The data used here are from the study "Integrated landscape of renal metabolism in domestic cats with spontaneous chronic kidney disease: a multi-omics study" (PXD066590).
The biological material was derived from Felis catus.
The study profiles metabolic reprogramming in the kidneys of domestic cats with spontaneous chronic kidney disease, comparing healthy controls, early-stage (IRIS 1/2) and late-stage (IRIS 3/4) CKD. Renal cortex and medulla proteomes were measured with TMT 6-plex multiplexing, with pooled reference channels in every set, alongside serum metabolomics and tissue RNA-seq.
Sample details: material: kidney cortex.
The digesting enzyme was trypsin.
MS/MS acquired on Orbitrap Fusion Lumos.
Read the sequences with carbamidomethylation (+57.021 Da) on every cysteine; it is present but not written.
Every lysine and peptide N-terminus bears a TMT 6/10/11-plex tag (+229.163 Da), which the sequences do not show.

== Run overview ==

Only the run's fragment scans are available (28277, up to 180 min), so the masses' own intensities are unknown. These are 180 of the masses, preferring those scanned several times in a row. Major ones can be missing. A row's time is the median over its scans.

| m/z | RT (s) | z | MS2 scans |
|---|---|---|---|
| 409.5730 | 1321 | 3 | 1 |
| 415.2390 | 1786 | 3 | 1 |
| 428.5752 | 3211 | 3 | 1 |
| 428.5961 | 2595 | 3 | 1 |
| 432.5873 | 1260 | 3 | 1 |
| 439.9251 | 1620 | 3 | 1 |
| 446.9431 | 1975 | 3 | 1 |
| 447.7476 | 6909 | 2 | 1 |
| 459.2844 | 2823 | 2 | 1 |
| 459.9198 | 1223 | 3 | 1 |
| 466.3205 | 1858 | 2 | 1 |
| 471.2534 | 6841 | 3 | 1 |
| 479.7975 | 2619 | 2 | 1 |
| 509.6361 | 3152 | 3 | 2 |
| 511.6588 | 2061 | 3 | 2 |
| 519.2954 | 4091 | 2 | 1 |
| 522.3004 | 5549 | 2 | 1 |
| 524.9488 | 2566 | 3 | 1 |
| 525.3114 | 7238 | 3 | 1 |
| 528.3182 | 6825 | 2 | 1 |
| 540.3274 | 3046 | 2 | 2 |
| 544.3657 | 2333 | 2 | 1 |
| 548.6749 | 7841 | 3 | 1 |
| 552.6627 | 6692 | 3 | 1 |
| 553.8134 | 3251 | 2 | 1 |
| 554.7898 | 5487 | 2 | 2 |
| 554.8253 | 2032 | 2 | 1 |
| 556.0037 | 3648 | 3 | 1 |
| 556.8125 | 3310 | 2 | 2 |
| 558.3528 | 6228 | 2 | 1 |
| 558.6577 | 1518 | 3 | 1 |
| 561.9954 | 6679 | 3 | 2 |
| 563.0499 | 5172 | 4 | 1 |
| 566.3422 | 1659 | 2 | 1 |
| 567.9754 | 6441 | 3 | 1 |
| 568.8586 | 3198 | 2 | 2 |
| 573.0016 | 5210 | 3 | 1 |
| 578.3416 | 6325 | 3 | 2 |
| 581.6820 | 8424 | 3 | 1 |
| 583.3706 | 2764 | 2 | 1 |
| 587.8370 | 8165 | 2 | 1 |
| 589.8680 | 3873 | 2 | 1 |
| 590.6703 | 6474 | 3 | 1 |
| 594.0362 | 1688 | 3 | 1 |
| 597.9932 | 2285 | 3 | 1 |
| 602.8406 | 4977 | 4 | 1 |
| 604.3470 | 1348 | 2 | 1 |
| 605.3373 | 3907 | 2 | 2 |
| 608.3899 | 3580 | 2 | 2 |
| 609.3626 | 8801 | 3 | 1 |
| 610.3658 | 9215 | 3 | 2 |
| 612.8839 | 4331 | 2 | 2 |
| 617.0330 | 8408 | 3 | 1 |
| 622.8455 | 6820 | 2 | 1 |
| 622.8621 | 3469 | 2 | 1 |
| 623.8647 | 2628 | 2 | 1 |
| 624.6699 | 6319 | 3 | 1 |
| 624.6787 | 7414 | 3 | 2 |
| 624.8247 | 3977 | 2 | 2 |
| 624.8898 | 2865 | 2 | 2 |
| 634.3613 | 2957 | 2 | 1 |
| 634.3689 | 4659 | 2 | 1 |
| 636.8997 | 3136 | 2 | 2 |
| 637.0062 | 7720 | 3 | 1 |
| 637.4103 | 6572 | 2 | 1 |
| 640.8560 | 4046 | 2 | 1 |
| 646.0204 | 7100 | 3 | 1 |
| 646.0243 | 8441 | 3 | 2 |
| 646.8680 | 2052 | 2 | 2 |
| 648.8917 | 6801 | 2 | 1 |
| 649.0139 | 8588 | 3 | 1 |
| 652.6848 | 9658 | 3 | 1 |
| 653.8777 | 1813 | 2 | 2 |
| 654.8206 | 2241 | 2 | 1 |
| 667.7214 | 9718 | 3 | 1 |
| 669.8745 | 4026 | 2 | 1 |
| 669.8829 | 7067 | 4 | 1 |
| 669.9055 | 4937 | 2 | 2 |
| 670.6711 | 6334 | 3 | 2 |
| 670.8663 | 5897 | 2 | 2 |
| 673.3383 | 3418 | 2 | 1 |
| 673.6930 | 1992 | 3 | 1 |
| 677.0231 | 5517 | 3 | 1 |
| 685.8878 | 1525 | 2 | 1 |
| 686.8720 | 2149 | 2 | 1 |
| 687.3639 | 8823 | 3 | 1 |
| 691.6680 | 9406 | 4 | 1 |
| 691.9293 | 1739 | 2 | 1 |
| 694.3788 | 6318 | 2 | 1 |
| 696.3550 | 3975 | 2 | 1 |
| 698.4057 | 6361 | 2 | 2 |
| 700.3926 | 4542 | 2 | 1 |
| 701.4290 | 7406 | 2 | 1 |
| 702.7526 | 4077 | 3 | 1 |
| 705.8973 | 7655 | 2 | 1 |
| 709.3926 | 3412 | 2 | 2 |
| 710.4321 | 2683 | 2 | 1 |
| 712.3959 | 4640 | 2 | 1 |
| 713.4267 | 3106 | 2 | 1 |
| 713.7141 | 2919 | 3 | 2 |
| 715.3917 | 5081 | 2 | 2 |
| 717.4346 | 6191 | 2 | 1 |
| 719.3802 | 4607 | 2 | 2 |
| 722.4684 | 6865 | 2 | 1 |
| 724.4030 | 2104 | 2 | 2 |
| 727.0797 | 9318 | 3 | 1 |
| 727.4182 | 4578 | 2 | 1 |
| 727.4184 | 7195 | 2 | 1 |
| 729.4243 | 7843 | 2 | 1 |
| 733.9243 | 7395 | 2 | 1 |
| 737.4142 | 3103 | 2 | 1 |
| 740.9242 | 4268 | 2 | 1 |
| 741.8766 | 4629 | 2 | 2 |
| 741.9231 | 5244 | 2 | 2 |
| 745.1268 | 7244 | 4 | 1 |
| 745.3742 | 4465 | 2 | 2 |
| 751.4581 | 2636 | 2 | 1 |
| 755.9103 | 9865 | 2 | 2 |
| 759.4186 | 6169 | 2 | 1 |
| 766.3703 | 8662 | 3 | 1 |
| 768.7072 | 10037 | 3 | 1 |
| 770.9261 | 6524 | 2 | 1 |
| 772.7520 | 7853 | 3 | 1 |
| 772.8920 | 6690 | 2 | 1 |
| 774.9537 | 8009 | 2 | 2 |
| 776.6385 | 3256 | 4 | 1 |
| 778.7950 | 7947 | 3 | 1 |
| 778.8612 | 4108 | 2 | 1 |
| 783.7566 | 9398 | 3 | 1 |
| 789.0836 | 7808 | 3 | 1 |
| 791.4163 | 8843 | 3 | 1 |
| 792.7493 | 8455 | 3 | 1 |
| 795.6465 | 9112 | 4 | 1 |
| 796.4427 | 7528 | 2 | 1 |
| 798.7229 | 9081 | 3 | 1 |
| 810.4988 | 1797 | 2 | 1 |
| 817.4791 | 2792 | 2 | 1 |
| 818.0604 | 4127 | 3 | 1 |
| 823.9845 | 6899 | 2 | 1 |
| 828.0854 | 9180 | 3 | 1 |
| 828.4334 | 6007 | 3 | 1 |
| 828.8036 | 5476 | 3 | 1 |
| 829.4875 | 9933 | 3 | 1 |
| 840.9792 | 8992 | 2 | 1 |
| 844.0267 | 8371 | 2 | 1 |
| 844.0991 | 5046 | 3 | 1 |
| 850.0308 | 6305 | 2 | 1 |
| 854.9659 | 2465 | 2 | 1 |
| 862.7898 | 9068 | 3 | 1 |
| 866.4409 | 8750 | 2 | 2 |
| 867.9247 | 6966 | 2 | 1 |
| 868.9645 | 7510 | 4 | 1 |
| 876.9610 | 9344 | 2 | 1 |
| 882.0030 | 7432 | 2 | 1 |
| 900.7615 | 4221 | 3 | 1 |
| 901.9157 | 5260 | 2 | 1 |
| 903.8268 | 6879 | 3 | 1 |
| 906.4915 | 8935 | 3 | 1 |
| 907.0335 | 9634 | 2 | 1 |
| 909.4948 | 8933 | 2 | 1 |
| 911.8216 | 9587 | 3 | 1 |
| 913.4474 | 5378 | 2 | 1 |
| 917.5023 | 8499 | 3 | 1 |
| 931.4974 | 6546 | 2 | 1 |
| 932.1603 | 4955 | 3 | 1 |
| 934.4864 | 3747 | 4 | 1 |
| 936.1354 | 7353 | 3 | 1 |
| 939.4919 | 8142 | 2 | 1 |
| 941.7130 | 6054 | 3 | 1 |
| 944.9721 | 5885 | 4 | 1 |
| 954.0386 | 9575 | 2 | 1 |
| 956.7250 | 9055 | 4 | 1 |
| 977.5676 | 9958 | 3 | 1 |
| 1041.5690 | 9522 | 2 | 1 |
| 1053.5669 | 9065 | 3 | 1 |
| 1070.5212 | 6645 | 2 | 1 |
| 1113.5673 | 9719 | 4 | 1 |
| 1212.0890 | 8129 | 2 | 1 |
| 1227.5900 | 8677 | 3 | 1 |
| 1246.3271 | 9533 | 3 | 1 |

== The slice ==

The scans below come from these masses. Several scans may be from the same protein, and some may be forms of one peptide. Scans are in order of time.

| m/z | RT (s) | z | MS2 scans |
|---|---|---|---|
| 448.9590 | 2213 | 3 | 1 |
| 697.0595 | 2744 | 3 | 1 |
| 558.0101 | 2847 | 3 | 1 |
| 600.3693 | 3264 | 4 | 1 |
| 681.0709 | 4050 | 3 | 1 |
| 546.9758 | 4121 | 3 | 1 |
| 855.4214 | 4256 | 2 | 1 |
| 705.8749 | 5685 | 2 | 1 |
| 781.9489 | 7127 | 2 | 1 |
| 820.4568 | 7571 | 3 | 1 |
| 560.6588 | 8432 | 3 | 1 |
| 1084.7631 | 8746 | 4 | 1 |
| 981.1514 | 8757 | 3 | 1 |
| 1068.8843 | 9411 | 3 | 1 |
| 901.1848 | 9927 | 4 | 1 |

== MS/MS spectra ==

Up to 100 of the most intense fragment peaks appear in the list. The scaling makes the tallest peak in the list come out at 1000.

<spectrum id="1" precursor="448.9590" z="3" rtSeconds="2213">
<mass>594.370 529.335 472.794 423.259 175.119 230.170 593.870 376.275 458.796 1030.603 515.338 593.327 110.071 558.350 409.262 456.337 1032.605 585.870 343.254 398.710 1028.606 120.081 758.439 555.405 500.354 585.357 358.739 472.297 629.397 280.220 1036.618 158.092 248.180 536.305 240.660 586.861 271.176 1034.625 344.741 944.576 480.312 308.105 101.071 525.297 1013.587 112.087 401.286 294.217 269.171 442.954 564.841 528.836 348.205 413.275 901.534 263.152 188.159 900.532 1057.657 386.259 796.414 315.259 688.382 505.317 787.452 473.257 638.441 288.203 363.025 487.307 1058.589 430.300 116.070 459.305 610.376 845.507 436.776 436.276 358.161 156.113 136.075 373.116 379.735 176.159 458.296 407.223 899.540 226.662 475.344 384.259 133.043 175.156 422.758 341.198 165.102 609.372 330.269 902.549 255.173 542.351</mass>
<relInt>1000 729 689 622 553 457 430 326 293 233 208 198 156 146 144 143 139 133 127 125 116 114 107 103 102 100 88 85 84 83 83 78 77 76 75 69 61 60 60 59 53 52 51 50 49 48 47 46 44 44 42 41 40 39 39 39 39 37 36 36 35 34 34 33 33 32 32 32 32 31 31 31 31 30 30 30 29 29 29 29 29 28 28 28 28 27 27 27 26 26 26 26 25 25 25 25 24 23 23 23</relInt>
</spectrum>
Peak assignments:
112.087  immonium R-NH3
158.092  y1-NH3
175.119  y1
230.170  intact tag
271.176  y2-NH3
288.203  y2
294.217  b1²⁺
358.161  internal-EEV
358.739  b2²⁺
384.259  y3-NH3
401.286  y3
423.259  b3²⁺
442.954  p-H2O³⁺
472.794  b4²⁺
500.354  y4
529.335  b5²⁺
629.397  y5
758.439  y6
845.507  b3
944.576  b4
1057.657  b5
Proposed sequence: KEEVLIR [98%]
Protein: Transglutaminase-like domain-containing protein (F13A1, A0ABI7ZRT8)

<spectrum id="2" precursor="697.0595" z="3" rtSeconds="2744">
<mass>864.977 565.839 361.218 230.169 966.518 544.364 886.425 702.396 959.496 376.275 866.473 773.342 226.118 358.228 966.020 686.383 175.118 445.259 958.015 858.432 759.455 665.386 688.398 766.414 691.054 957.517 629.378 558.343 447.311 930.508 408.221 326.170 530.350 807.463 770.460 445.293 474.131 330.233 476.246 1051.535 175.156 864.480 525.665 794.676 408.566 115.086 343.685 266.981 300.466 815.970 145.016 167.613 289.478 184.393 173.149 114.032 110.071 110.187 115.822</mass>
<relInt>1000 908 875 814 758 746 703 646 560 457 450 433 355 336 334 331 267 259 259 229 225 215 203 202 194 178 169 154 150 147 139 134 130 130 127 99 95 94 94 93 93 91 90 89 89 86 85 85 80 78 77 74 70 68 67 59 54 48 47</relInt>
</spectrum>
Peak assignments:
175.118  y1
230.169  intact tag
326.170  internal-PID
330.233  a1
358.228  b1
361.218  y3
445.259  b2
445.293  internal-SK
476.246  y4
530.350  a3
558.343  b3
565.839  y8²⁺
629.378  b4
686.383  y6
691.054  p-H2O³⁺
702.396  b10²⁺
766.414  y13²⁺
807.463  b12²⁺
864.977  b13²⁺
866.473  y15²⁺
959.496  b8
Proposed sequence: QSIAGSADSKPIDVSR [99%]
Protein: tRNA-binding domain-containing protein (AIMP1, A0ABI7ZJ97)

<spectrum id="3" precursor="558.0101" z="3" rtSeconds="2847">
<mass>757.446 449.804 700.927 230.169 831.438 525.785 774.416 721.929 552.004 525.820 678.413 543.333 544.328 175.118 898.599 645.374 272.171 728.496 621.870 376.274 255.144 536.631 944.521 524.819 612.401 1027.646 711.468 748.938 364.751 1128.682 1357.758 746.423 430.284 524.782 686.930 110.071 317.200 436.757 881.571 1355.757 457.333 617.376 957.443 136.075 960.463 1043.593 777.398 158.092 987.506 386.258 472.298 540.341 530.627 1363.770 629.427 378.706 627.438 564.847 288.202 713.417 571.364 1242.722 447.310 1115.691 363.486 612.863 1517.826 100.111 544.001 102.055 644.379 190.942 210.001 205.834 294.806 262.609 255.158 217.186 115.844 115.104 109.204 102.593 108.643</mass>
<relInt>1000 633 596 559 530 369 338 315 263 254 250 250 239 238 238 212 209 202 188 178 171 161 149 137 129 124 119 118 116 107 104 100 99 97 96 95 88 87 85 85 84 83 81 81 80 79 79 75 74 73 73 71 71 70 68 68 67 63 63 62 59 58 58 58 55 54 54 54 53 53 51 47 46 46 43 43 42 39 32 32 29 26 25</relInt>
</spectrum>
Peak assignments:
102.055  immonium E
158.092  y1-NH3
175.118  y1
230.169  intact tag
255.144  y2-NH3
272.171  y2
317.200  b1
364.751  y4²⁺
430.284  b2
449.804  y6²⁺
457.333  internal-VK
544.328  b3
552.004  p-H2O³⁺
564.847  y8²⁺
612.401  y3-NH3
612.863  y9-H2O²⁺
617.376  a4
621.870  y9²⁺
627.438  internal-GIVK
629.427  y3
645.374  b4
678.413  y10²⁺
700.927  b9²⁺
711.468  y4-NH3
728.496  y4
746.423  a5
774.416  b5
831.438  b6
881.571  y6-NH3
898.599  y6
944.521  b7
1027.646  y7
1043.593  b8
1128.682  y8
1242.722  y9
Proposed sequence: SLNTEGIVKPR [99%]
Protein: Transglutaminase-like domain-containing protein (F13A1, A0ABI7ZRT8)

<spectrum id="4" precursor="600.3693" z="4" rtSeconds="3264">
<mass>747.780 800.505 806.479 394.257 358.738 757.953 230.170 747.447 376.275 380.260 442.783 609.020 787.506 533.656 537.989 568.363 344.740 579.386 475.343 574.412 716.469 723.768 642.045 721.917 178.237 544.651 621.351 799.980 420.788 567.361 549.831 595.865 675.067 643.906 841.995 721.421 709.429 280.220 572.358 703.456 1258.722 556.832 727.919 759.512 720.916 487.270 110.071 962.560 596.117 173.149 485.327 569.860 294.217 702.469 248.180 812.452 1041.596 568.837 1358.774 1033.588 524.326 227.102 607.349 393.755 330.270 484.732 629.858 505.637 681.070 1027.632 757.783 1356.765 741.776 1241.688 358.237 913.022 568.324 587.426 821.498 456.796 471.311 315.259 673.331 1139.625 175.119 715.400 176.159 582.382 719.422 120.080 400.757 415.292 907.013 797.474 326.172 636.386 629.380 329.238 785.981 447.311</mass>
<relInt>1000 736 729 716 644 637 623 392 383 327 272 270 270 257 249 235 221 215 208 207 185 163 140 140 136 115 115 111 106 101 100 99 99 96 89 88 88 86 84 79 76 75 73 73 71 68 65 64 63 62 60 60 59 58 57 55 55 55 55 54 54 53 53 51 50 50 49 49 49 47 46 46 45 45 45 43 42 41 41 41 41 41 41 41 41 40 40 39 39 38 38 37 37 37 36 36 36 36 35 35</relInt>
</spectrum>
Peak assignments:
227.102  internal-PE
230.170  intact tag
294.217  b1²⁺
326.172  internal-PEV
358.738  b2²⁺
376.275  y1
394.257  b3²⁺
400.757  y5²⁺
442.783  b4²⁺
475.343  y2
505.637  y9³⁺
533.656  b8³⁺
537.989  y10³⁺
556.832  b6²⁺
574.412  y3
579.386  y6²⁺
587.426  b1
595.865  p-H2O⁴⁺
596.117  p-NH3⁴⁺
609.020  b10³⁺
621.351  b7²⁺
642.045  b11³⁺
643.906  y7²⁺
675.067  b12³⁺
703.456  y4
709.429  y8²⁺
715.400  internal-PMEK
716.469  b2
757.953  y9²⁺
759.512  a3
787.506  b3
797.474  y10-H2O²⁺
799.980  b8²⁺
800.505  y5
806.479  y10²⁺
812.452  internal-PPMEK
841.995  y11²⁺
913.022  b10²⁺
962.560  b11²⁺
1241.688  b7
Proposed sequence: KEAPPMEKPEVVK [99%]
Protein: 40S ribosomal protein S15 (A0ABI8A1V5)

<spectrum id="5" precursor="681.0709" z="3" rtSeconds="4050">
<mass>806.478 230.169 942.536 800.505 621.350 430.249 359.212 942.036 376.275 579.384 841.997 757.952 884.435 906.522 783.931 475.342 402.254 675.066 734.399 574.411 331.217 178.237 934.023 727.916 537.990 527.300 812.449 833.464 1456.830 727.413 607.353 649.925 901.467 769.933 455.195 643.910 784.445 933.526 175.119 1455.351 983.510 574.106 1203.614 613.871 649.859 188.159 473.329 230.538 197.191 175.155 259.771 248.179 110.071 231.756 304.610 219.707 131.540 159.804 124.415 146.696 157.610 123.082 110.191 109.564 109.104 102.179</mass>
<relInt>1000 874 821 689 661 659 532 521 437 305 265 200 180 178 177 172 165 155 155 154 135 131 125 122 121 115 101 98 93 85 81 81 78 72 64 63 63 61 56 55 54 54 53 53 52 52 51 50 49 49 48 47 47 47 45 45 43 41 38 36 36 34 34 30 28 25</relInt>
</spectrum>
Compared with scan 4, the neutral mass is about 357.26 Da lighter. Shared peaks include that scan's y3, y5, y6²⁺, y7²⁺, y9²⁺, y10²⁺, y10³⁺ and y11²⁺. Moved by the same mass, divided by the ion's charge: scan 4's b2 to 359.212 (b1 here), b3 to 430.249 (b2 here), b7 to 884.435 (b6 here), b8²⁺ to 621.350 (b7²⁺ here), b10²⁺ to 734.399 (b9²⁺ here).
Peak assignments:
230.169  intact tag
331.217  a1
359.212  b1
376.275  y1
402.254  a2
430.249  b2
455.195  internal-PPME
475.342  y2
527.300  b3
537.990  y10³⁺
574.411  y3
579.384  y6²⁺
621.350  b7²⁺
643.910  y7²⁺
675.066  p-H2O³⁺
734.399  b9²⁺
757.952  y9²⁺
783.931  b10²⁺
800.505  y5
806.478  y10²⁺
812.449  internal-PPMEK
833.464  b11²⁺
841.997  y11²⁺
884.435  b6
Proposed sequence: EAPPMEKPEVVK [99%]
Protein: 40S ribosomal protein S15 (A0ABI8A1V5)

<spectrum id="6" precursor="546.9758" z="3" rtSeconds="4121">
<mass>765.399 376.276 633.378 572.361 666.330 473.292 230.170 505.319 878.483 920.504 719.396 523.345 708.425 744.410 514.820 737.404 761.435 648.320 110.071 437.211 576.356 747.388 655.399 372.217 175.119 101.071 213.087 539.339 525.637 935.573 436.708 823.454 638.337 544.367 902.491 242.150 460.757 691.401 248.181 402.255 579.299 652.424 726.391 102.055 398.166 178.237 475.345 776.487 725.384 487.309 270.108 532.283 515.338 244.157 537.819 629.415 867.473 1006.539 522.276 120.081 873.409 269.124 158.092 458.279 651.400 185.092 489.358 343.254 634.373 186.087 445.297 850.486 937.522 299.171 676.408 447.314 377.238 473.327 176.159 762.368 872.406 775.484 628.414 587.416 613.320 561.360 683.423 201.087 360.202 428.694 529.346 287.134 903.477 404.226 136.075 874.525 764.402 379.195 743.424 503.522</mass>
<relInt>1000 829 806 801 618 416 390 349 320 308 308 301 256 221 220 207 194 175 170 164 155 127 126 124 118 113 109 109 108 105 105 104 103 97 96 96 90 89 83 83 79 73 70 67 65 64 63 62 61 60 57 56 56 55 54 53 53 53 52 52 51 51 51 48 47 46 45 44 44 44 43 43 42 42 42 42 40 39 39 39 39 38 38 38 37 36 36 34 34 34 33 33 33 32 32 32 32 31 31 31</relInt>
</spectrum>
Peak assignments:
101.071  immonium Q
102.055  immonium E
136.075  immonium Y
158.092  internal-QG-CO
186.087  internal-QG
201.087  internal-AE
230.170  intact tag
242.150  internal-LQ
244.157  y2-H2O²⁺
299.171  internal-LQG
372.217  y5-H2O²⁺
376.276  y1
487.309  y2-H2O
505.319  y2
522.276  b2
576.356  y3
579.299  b3
633.378  y4
638.337  a4
648.320  b4-H2O
666.330  b4
737.404  a5
743.424  y5-H2O
744.410  y5-NH3
747.388  b5-H2O
761.435  y5
765.399  b5
850.486  a6
874.525  y6
878.483  b6
1006.539  b7
Proposed sequence: YEGSVLQGAEK [99%]
Protein: Complement component C6 (C6, A0ABI7YTL9)

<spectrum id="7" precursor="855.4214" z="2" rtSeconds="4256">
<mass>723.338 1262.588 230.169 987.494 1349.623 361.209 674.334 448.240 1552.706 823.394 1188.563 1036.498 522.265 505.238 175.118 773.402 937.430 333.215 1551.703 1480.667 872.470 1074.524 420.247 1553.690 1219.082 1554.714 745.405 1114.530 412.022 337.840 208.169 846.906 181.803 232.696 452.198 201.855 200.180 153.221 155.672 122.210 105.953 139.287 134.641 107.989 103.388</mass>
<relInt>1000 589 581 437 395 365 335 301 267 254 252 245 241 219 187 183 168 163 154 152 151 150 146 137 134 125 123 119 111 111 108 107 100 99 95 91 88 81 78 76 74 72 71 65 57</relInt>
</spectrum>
Peak assignments:
175.118  y1
230.169  intact tag
333.215  a1
361.209  b1
420.247  a2
448.240  b2
505.238  y4-NH3
522.265  y4
674.334  b4
723.338  y6
745.405  a5
773.402  b5
846.906  p-NH3²⁺
872.470  b6
937.430  y8
987.494  b7
1036.498  y9
1074.524  b8
1188.563  b9
1262.588  y11
1349.623  y12
Proposed sequence: MSPEVVDSNPYSR [99%]
Protein: Ubiquitin-like modifier-activating enzyme 5 (UBA5, A0ABI8A4M2)

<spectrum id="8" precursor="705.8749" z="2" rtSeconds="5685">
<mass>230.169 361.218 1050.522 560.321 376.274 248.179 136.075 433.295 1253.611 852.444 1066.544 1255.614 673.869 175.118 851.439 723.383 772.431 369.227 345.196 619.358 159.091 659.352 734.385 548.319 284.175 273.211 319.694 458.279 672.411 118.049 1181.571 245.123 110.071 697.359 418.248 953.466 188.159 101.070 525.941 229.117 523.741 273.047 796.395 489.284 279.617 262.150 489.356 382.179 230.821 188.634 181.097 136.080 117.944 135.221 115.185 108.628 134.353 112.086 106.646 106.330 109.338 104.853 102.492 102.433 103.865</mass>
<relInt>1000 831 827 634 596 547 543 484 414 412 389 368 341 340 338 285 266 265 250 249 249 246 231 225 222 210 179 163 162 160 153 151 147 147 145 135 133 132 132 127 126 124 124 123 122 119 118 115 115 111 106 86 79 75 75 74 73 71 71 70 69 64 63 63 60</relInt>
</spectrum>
Peak assignments:
112.086  immonium R-NH3
136.075  immonium Y
175.118  y1
230.169  intact tag
245.123  y2-NH3
262.150  y2
345.196  b1
361.218  y3
458.279  b2
659.352  b4
697.359  p-NH3²⁺
734.385  y6-H2O
772.431  b5
953.466  y8
1050.522  b7
1066.544  y9
Proposed sequence: DINSLYDVSR [99%]
Protein: Phosphoinositide phospholipase C (PLCG2, A0ABI7WHM1)

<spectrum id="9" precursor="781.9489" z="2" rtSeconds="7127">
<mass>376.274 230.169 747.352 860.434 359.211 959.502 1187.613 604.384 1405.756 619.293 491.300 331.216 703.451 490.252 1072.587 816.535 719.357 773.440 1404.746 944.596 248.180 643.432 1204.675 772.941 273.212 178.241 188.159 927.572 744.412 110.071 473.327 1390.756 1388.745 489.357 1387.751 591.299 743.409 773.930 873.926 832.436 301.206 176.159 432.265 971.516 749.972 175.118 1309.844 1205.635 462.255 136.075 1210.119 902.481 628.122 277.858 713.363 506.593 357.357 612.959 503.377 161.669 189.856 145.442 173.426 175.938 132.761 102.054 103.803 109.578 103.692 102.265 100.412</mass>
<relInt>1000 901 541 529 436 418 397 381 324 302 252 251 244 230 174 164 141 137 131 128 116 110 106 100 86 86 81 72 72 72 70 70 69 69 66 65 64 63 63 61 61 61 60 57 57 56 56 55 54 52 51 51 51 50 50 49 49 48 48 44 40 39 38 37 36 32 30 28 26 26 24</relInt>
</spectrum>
Peak assignments:
102.054  immonium E
230.169  intact tag
331.216  a1
359.211  b1
376.274  y1
462.255  a2
490.252  b2
491.300  y2
591.299  a3
604.384  y3
619.293  b3
703.451  y4
719.357  a4
747.352  b4
772.941  p-H2O²⁺
773.440  p-H2O²⁺+i
816.535  y5
832.436  a5
860.434  b5
927.572  y6-NH3
944.596  y6
959.502  b6
1072.587  b7
1187.613  b8
1204.675  y8
Proposed sequence: EMEQLVLDK [99%]
Protein: BSD domain-containing protein (SYAP1, A0ABI7W1V5)

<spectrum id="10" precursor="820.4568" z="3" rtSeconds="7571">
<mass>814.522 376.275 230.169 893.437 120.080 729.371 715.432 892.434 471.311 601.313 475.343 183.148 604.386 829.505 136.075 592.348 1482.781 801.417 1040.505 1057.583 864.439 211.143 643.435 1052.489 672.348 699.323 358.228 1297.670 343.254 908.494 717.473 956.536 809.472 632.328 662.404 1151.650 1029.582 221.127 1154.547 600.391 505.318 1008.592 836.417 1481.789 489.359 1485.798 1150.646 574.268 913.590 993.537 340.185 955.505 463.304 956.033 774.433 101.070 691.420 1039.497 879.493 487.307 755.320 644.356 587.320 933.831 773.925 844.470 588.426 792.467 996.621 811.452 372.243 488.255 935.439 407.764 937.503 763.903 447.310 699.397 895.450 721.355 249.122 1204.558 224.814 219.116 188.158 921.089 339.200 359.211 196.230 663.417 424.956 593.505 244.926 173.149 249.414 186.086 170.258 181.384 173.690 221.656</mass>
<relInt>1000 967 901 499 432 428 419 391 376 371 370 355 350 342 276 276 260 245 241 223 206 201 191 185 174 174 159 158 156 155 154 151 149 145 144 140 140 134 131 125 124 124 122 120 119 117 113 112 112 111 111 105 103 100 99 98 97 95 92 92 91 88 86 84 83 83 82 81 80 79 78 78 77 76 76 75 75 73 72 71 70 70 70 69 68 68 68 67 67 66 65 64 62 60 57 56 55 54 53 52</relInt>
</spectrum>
Peak assignments:
101.070  immonium Q
120.080  immonium F
230.169  intact tag
339.200  internal-PLQ
358.228  b1
376.275  y1
471.311  b2
487.307  y2-H2O
505.318  y2
592.348  y3
644.356  y10-H2O²⁺
691.420  y4
715.432  b4
792.467  y5
879.493  y6
956.536  b7
993.537  y7
1057.583  b8
1485.798  y12-H2O
Proposed sequence: QIPFPSGTPLQANSTVSEK [99%]
Protein: tRNA-binding domain-containing protein (AIMP1, A0ABI7ZJ97)
Probable second peptide in the scan: AANDAGYFNNEM[Oxidation]VPIEVK [z=3] - b2 372.243, y2 475.343, b4 601.313, y3 604.386, b5 672.348, y4 717.473, b6 729.371, y5 814.522, b7 892.434, y6 913.590, b8 1039.497

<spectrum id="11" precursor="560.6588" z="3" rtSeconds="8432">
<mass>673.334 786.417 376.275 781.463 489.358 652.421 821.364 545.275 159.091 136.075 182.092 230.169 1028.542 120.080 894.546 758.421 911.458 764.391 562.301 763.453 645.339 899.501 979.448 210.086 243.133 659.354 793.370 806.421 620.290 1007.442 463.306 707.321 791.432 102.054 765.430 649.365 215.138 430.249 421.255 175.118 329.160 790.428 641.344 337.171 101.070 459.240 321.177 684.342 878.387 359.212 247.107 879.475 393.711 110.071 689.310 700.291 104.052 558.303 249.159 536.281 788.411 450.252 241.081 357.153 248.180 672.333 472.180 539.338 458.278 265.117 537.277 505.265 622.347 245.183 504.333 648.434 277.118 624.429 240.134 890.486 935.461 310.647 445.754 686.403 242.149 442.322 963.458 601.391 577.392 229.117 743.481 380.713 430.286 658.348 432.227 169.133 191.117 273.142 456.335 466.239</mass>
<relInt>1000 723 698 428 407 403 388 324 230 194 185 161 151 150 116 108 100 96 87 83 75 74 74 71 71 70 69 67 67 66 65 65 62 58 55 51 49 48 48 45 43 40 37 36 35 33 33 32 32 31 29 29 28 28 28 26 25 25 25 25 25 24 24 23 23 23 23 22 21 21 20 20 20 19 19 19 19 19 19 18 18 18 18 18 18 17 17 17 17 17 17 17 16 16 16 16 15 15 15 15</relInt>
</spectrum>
Peak assignments:
101.070  immonium Q
102.054  immonium E
136.075  immonium Y
215.138  internal-IE-CO
230.169  intact tag
242.149  internal-QI
243.133  internal-IE
245.183  y2²⁺
359.212  b1
376.275  y1
430.249  b2
489.358  y2
545.275  b3
645.339  a4
652.421  y3
673.334  b4
758.421  a5
763.453  y4-H2O
781.463  y4
786.417  b5
894.546  y5
899.501  b6
1028.542  b7
Proposed sequence: EADQIIEYLK [99%]
Protein: tRNA-binding domain-containing protein (AIMP1, A0ABI7ZJ97)

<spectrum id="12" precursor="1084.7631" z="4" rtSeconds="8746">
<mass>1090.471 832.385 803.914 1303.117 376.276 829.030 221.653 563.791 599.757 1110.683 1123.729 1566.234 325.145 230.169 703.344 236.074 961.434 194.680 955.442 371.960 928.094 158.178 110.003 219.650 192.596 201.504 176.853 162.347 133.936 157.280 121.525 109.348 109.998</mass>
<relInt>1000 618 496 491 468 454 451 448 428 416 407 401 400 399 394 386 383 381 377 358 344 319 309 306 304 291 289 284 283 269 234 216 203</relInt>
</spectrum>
Peak assignments:
230.169  intact tag
376.276  y1
703.344  b4
832.385  b5
961.434  b6
1090.471  b7
1566.234  y26²⁺
Proposed sequence: TQEDEEEISTSPGVSEFVSDAFDSCNLNQEDLRK picked at isotope +2 [50%]
Protein: BSD domain-containing protein (SYAP1, A0ABI7W1V5), if the peptide is right

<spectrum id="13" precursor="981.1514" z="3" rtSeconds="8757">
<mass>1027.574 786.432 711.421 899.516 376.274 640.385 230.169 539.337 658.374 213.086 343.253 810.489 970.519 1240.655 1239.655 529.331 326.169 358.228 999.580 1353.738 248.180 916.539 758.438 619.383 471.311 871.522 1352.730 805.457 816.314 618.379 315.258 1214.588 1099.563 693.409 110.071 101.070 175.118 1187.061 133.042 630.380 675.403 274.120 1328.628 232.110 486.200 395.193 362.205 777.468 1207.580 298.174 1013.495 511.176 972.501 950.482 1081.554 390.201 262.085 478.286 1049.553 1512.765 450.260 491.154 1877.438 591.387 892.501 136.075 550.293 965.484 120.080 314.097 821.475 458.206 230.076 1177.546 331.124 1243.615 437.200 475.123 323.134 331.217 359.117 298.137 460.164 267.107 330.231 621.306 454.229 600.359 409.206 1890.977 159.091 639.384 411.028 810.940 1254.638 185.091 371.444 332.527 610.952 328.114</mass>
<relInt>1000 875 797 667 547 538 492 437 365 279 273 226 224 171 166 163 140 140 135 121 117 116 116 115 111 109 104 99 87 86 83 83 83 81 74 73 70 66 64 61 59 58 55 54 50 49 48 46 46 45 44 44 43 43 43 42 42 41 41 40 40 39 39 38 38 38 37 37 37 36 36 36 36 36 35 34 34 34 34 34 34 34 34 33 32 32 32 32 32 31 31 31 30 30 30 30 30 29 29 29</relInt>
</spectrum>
Peak assignments:
101.070  immonium Q
133.042  immonium C(cam)
136.075  immonium Y
159.091  immonium W
185.091  internal-PD-CO
213.086  internal-PD
230.076  internal-ND
230.169  intact tag
262.085  internal-CT
274.120  internal-LC
315.258  a1
326.169  internal-PDL
331.124  internal-TND
343.253  b1
359.117  internal-NDE
376.274  y1
454.229  internal-IQPD
460.164  internal-TNDE
486.200  internal-PDLC
491.154  internal-CTND
529.331  b2
539.337  y2
630.380  a3
640.385  y3
658.374  b3
693.409  y4-H2O
711.421  y4
758.438  a4
786.432  b4
810.489  y5
871.522  a5
899.516  b5
970.519  y6
999.580  a6
1027.574  b6
1081.554  y7-H2O
1099.563  y7
1214.588  y8
1239.655  b8
1240.655  b8+i
1328.628  y9
1352.730  b9
1353.738  b9+i
1512.765  b10
Proposed sequence: IWEQIQPDLCTNDECVATYK [99%]
Protein: tRNA-binding domain-containing protein (AIMP1, A0ABI7ZJ97)

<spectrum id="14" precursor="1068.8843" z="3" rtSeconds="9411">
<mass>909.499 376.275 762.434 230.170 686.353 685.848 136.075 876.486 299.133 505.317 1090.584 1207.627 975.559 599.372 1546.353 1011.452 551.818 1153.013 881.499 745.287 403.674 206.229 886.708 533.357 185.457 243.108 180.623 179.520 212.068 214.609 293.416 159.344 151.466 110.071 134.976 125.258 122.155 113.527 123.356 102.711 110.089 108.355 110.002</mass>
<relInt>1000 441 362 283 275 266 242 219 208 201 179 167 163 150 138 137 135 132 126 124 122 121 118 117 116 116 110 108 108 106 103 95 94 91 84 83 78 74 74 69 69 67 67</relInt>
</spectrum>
Peak assignments:
136.075  immonium Y
230.170  intact tag
299.133  internal-PSN
376.275  y1
505.317  y2
599.372  b3
762.434  b4
876.486  y5
909.499  b5
975.559  y6
1090.584  y7
1207.627  b8
Proposed sequence: IQQYFPSNYVEDISTVDVEELEK picked at isotope +1 [90%]
Protein: Phosphoinositide phospholipase C (PLCG2, A0ABI7WHM1)

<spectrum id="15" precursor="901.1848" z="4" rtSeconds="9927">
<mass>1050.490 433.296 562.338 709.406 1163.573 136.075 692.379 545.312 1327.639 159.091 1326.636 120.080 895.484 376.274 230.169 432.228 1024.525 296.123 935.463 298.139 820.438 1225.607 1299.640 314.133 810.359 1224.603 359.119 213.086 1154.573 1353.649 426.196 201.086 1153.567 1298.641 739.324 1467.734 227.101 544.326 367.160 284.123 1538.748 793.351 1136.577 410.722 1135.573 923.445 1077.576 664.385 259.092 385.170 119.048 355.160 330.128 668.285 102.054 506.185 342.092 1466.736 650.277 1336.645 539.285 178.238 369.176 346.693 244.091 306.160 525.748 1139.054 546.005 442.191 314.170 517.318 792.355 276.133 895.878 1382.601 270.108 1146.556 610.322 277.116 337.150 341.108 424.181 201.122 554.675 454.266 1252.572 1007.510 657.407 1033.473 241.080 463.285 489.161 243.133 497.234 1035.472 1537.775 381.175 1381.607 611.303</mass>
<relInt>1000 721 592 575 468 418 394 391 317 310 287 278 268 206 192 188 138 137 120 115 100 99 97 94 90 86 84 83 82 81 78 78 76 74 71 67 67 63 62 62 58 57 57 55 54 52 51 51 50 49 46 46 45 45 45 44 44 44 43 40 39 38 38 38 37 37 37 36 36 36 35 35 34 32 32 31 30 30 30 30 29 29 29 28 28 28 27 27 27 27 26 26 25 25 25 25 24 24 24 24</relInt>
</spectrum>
Peak assignments:
102.054  immonium E
120.080  immonium F
136.075  immonium Y
159.091  immonium W
201.086  internal-EA
213.086  internal-PD
227.101  internal-PE
230.169  intact tag
241.080  internal-EE-H2O
243.133  internal-LE
244.091  internal-QD
259.092  internal-EE
276.133  internal-FQ
277.116  internal-FE
284.123  internal-GPE
296.123  internal-PDT-H2O
298.139  internal-PEA
314.133  internal-PDT
314.170  internal-ALE
330.128  internal-EAE
346.693  y4-NH3²⁺
355.160  internal-AGPE
359.119  internal-QDD
369.176  internal-PEAA
376.274  y1
385.170  internal-PDTA
432.228  b2
433.296  y2
442.191  internal-PDTAG
506.185  internal-FQDD
517.318  a3
544.326  y3-H2O
545.312  b3
562.338  y3
611.303  internal-PEAALE
664.385  a4
692.379  b4
709.406  y4
820.438  b5
895.484  y5
935.463  b6
1024.525  y6
1033.473  b7-NH3
1050.490  b7
1135.573  a8
1136.577  a8+i
1146.556  b8-NH3
1153.567  y7
1154.573  y7+i
1163.573  b8
1224.603  y8
1225.607  y8+i
1298.641  a9
1299.640  a9+i
1326.636  b9
1327.639  b9+i
1353.649  y9
1466.736  y10
1467.734  y10+i
1537.775  y11
Proposed sequence: SDLFQDDLYPDTAGPEAALEAEEWFEGK [99%]
Protein: Coronin (A0ABI8A3Z4)

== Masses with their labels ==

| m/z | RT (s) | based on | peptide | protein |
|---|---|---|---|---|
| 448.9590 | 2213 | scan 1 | KEEVLIR | F13A1 |
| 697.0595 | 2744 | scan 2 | QSIAGSADSKPIDVSR | AIMP1 |
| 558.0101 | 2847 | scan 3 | SLNTEGIVKPR | F13A1 |
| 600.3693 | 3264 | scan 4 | KEAPPMEKPEVVK | 40S ribosomal protein S15 (A0ABI8A1V5) |
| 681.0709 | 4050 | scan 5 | EAPPMEKPEVVK | 40S ribosomal protein S15 (A0ABI8A1V5) |
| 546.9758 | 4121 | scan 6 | YEGSVLQGAEK | Complement component C6 (A0ABI7YTL9) |
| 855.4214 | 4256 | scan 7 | MSPEVVDSNPYSR | UBA5 |
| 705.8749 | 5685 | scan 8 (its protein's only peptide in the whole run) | DINSLYDVSR | PLCG2 (rests on one peptide) |
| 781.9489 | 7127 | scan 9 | EMEQLVLDK | SYAP1 |
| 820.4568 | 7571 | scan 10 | QIPFPSGTPLQANSTVSEK | AIMP1 |
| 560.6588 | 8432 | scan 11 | EADQIIEYLK | AIMP1 |
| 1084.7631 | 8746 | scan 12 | TQEDEEEISTSPGVSEFVSDAFDSCNLNQEDLRK picked at isotope +2 (only a guess) | SYAP1, if the peptide is right |
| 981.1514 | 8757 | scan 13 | IWEQIQPDLCTNDECVATYK | AIMP1 |
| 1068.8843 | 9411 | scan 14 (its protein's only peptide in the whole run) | IQQYFPSNYVEDISTVDVEELEK picked at isotope +1 | PLCG2 (rests on one peptide) |
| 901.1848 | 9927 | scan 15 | SDLFQDDLYPDTAGPEAALEAEEWFEGK | Coronin (A0ABI8A3Z4) |

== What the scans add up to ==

- Scans 1 and 3: 2 peptides of Transglutaminase-like domain-containing protein (F13A1, A0ABI7ZRT8). These scans cover residues 506-516 and 585-591 of its 732 residues.
- Scans 2, 10, 11 and 13: 4 peptides of tRNA-binding domain-containing protein (AIMP1, A0ABI7ZJ97). These scans cover residues 26-35, 86-104, 145-160 and 276-295 of its 318 residues.
- Scans 4 and 5: 2 peptides of 40S ribosomal protein S15 (A0ABI8A1V5). These scans cover residues 72-84 of its 152 residues.
- Scans 8 and 14: 2 peptides of Phosphoinositide phospholipase C (PLCG2, A0ABI7WHM1). These scans cover residues 825-834 and 892-914 of its 1342 residues.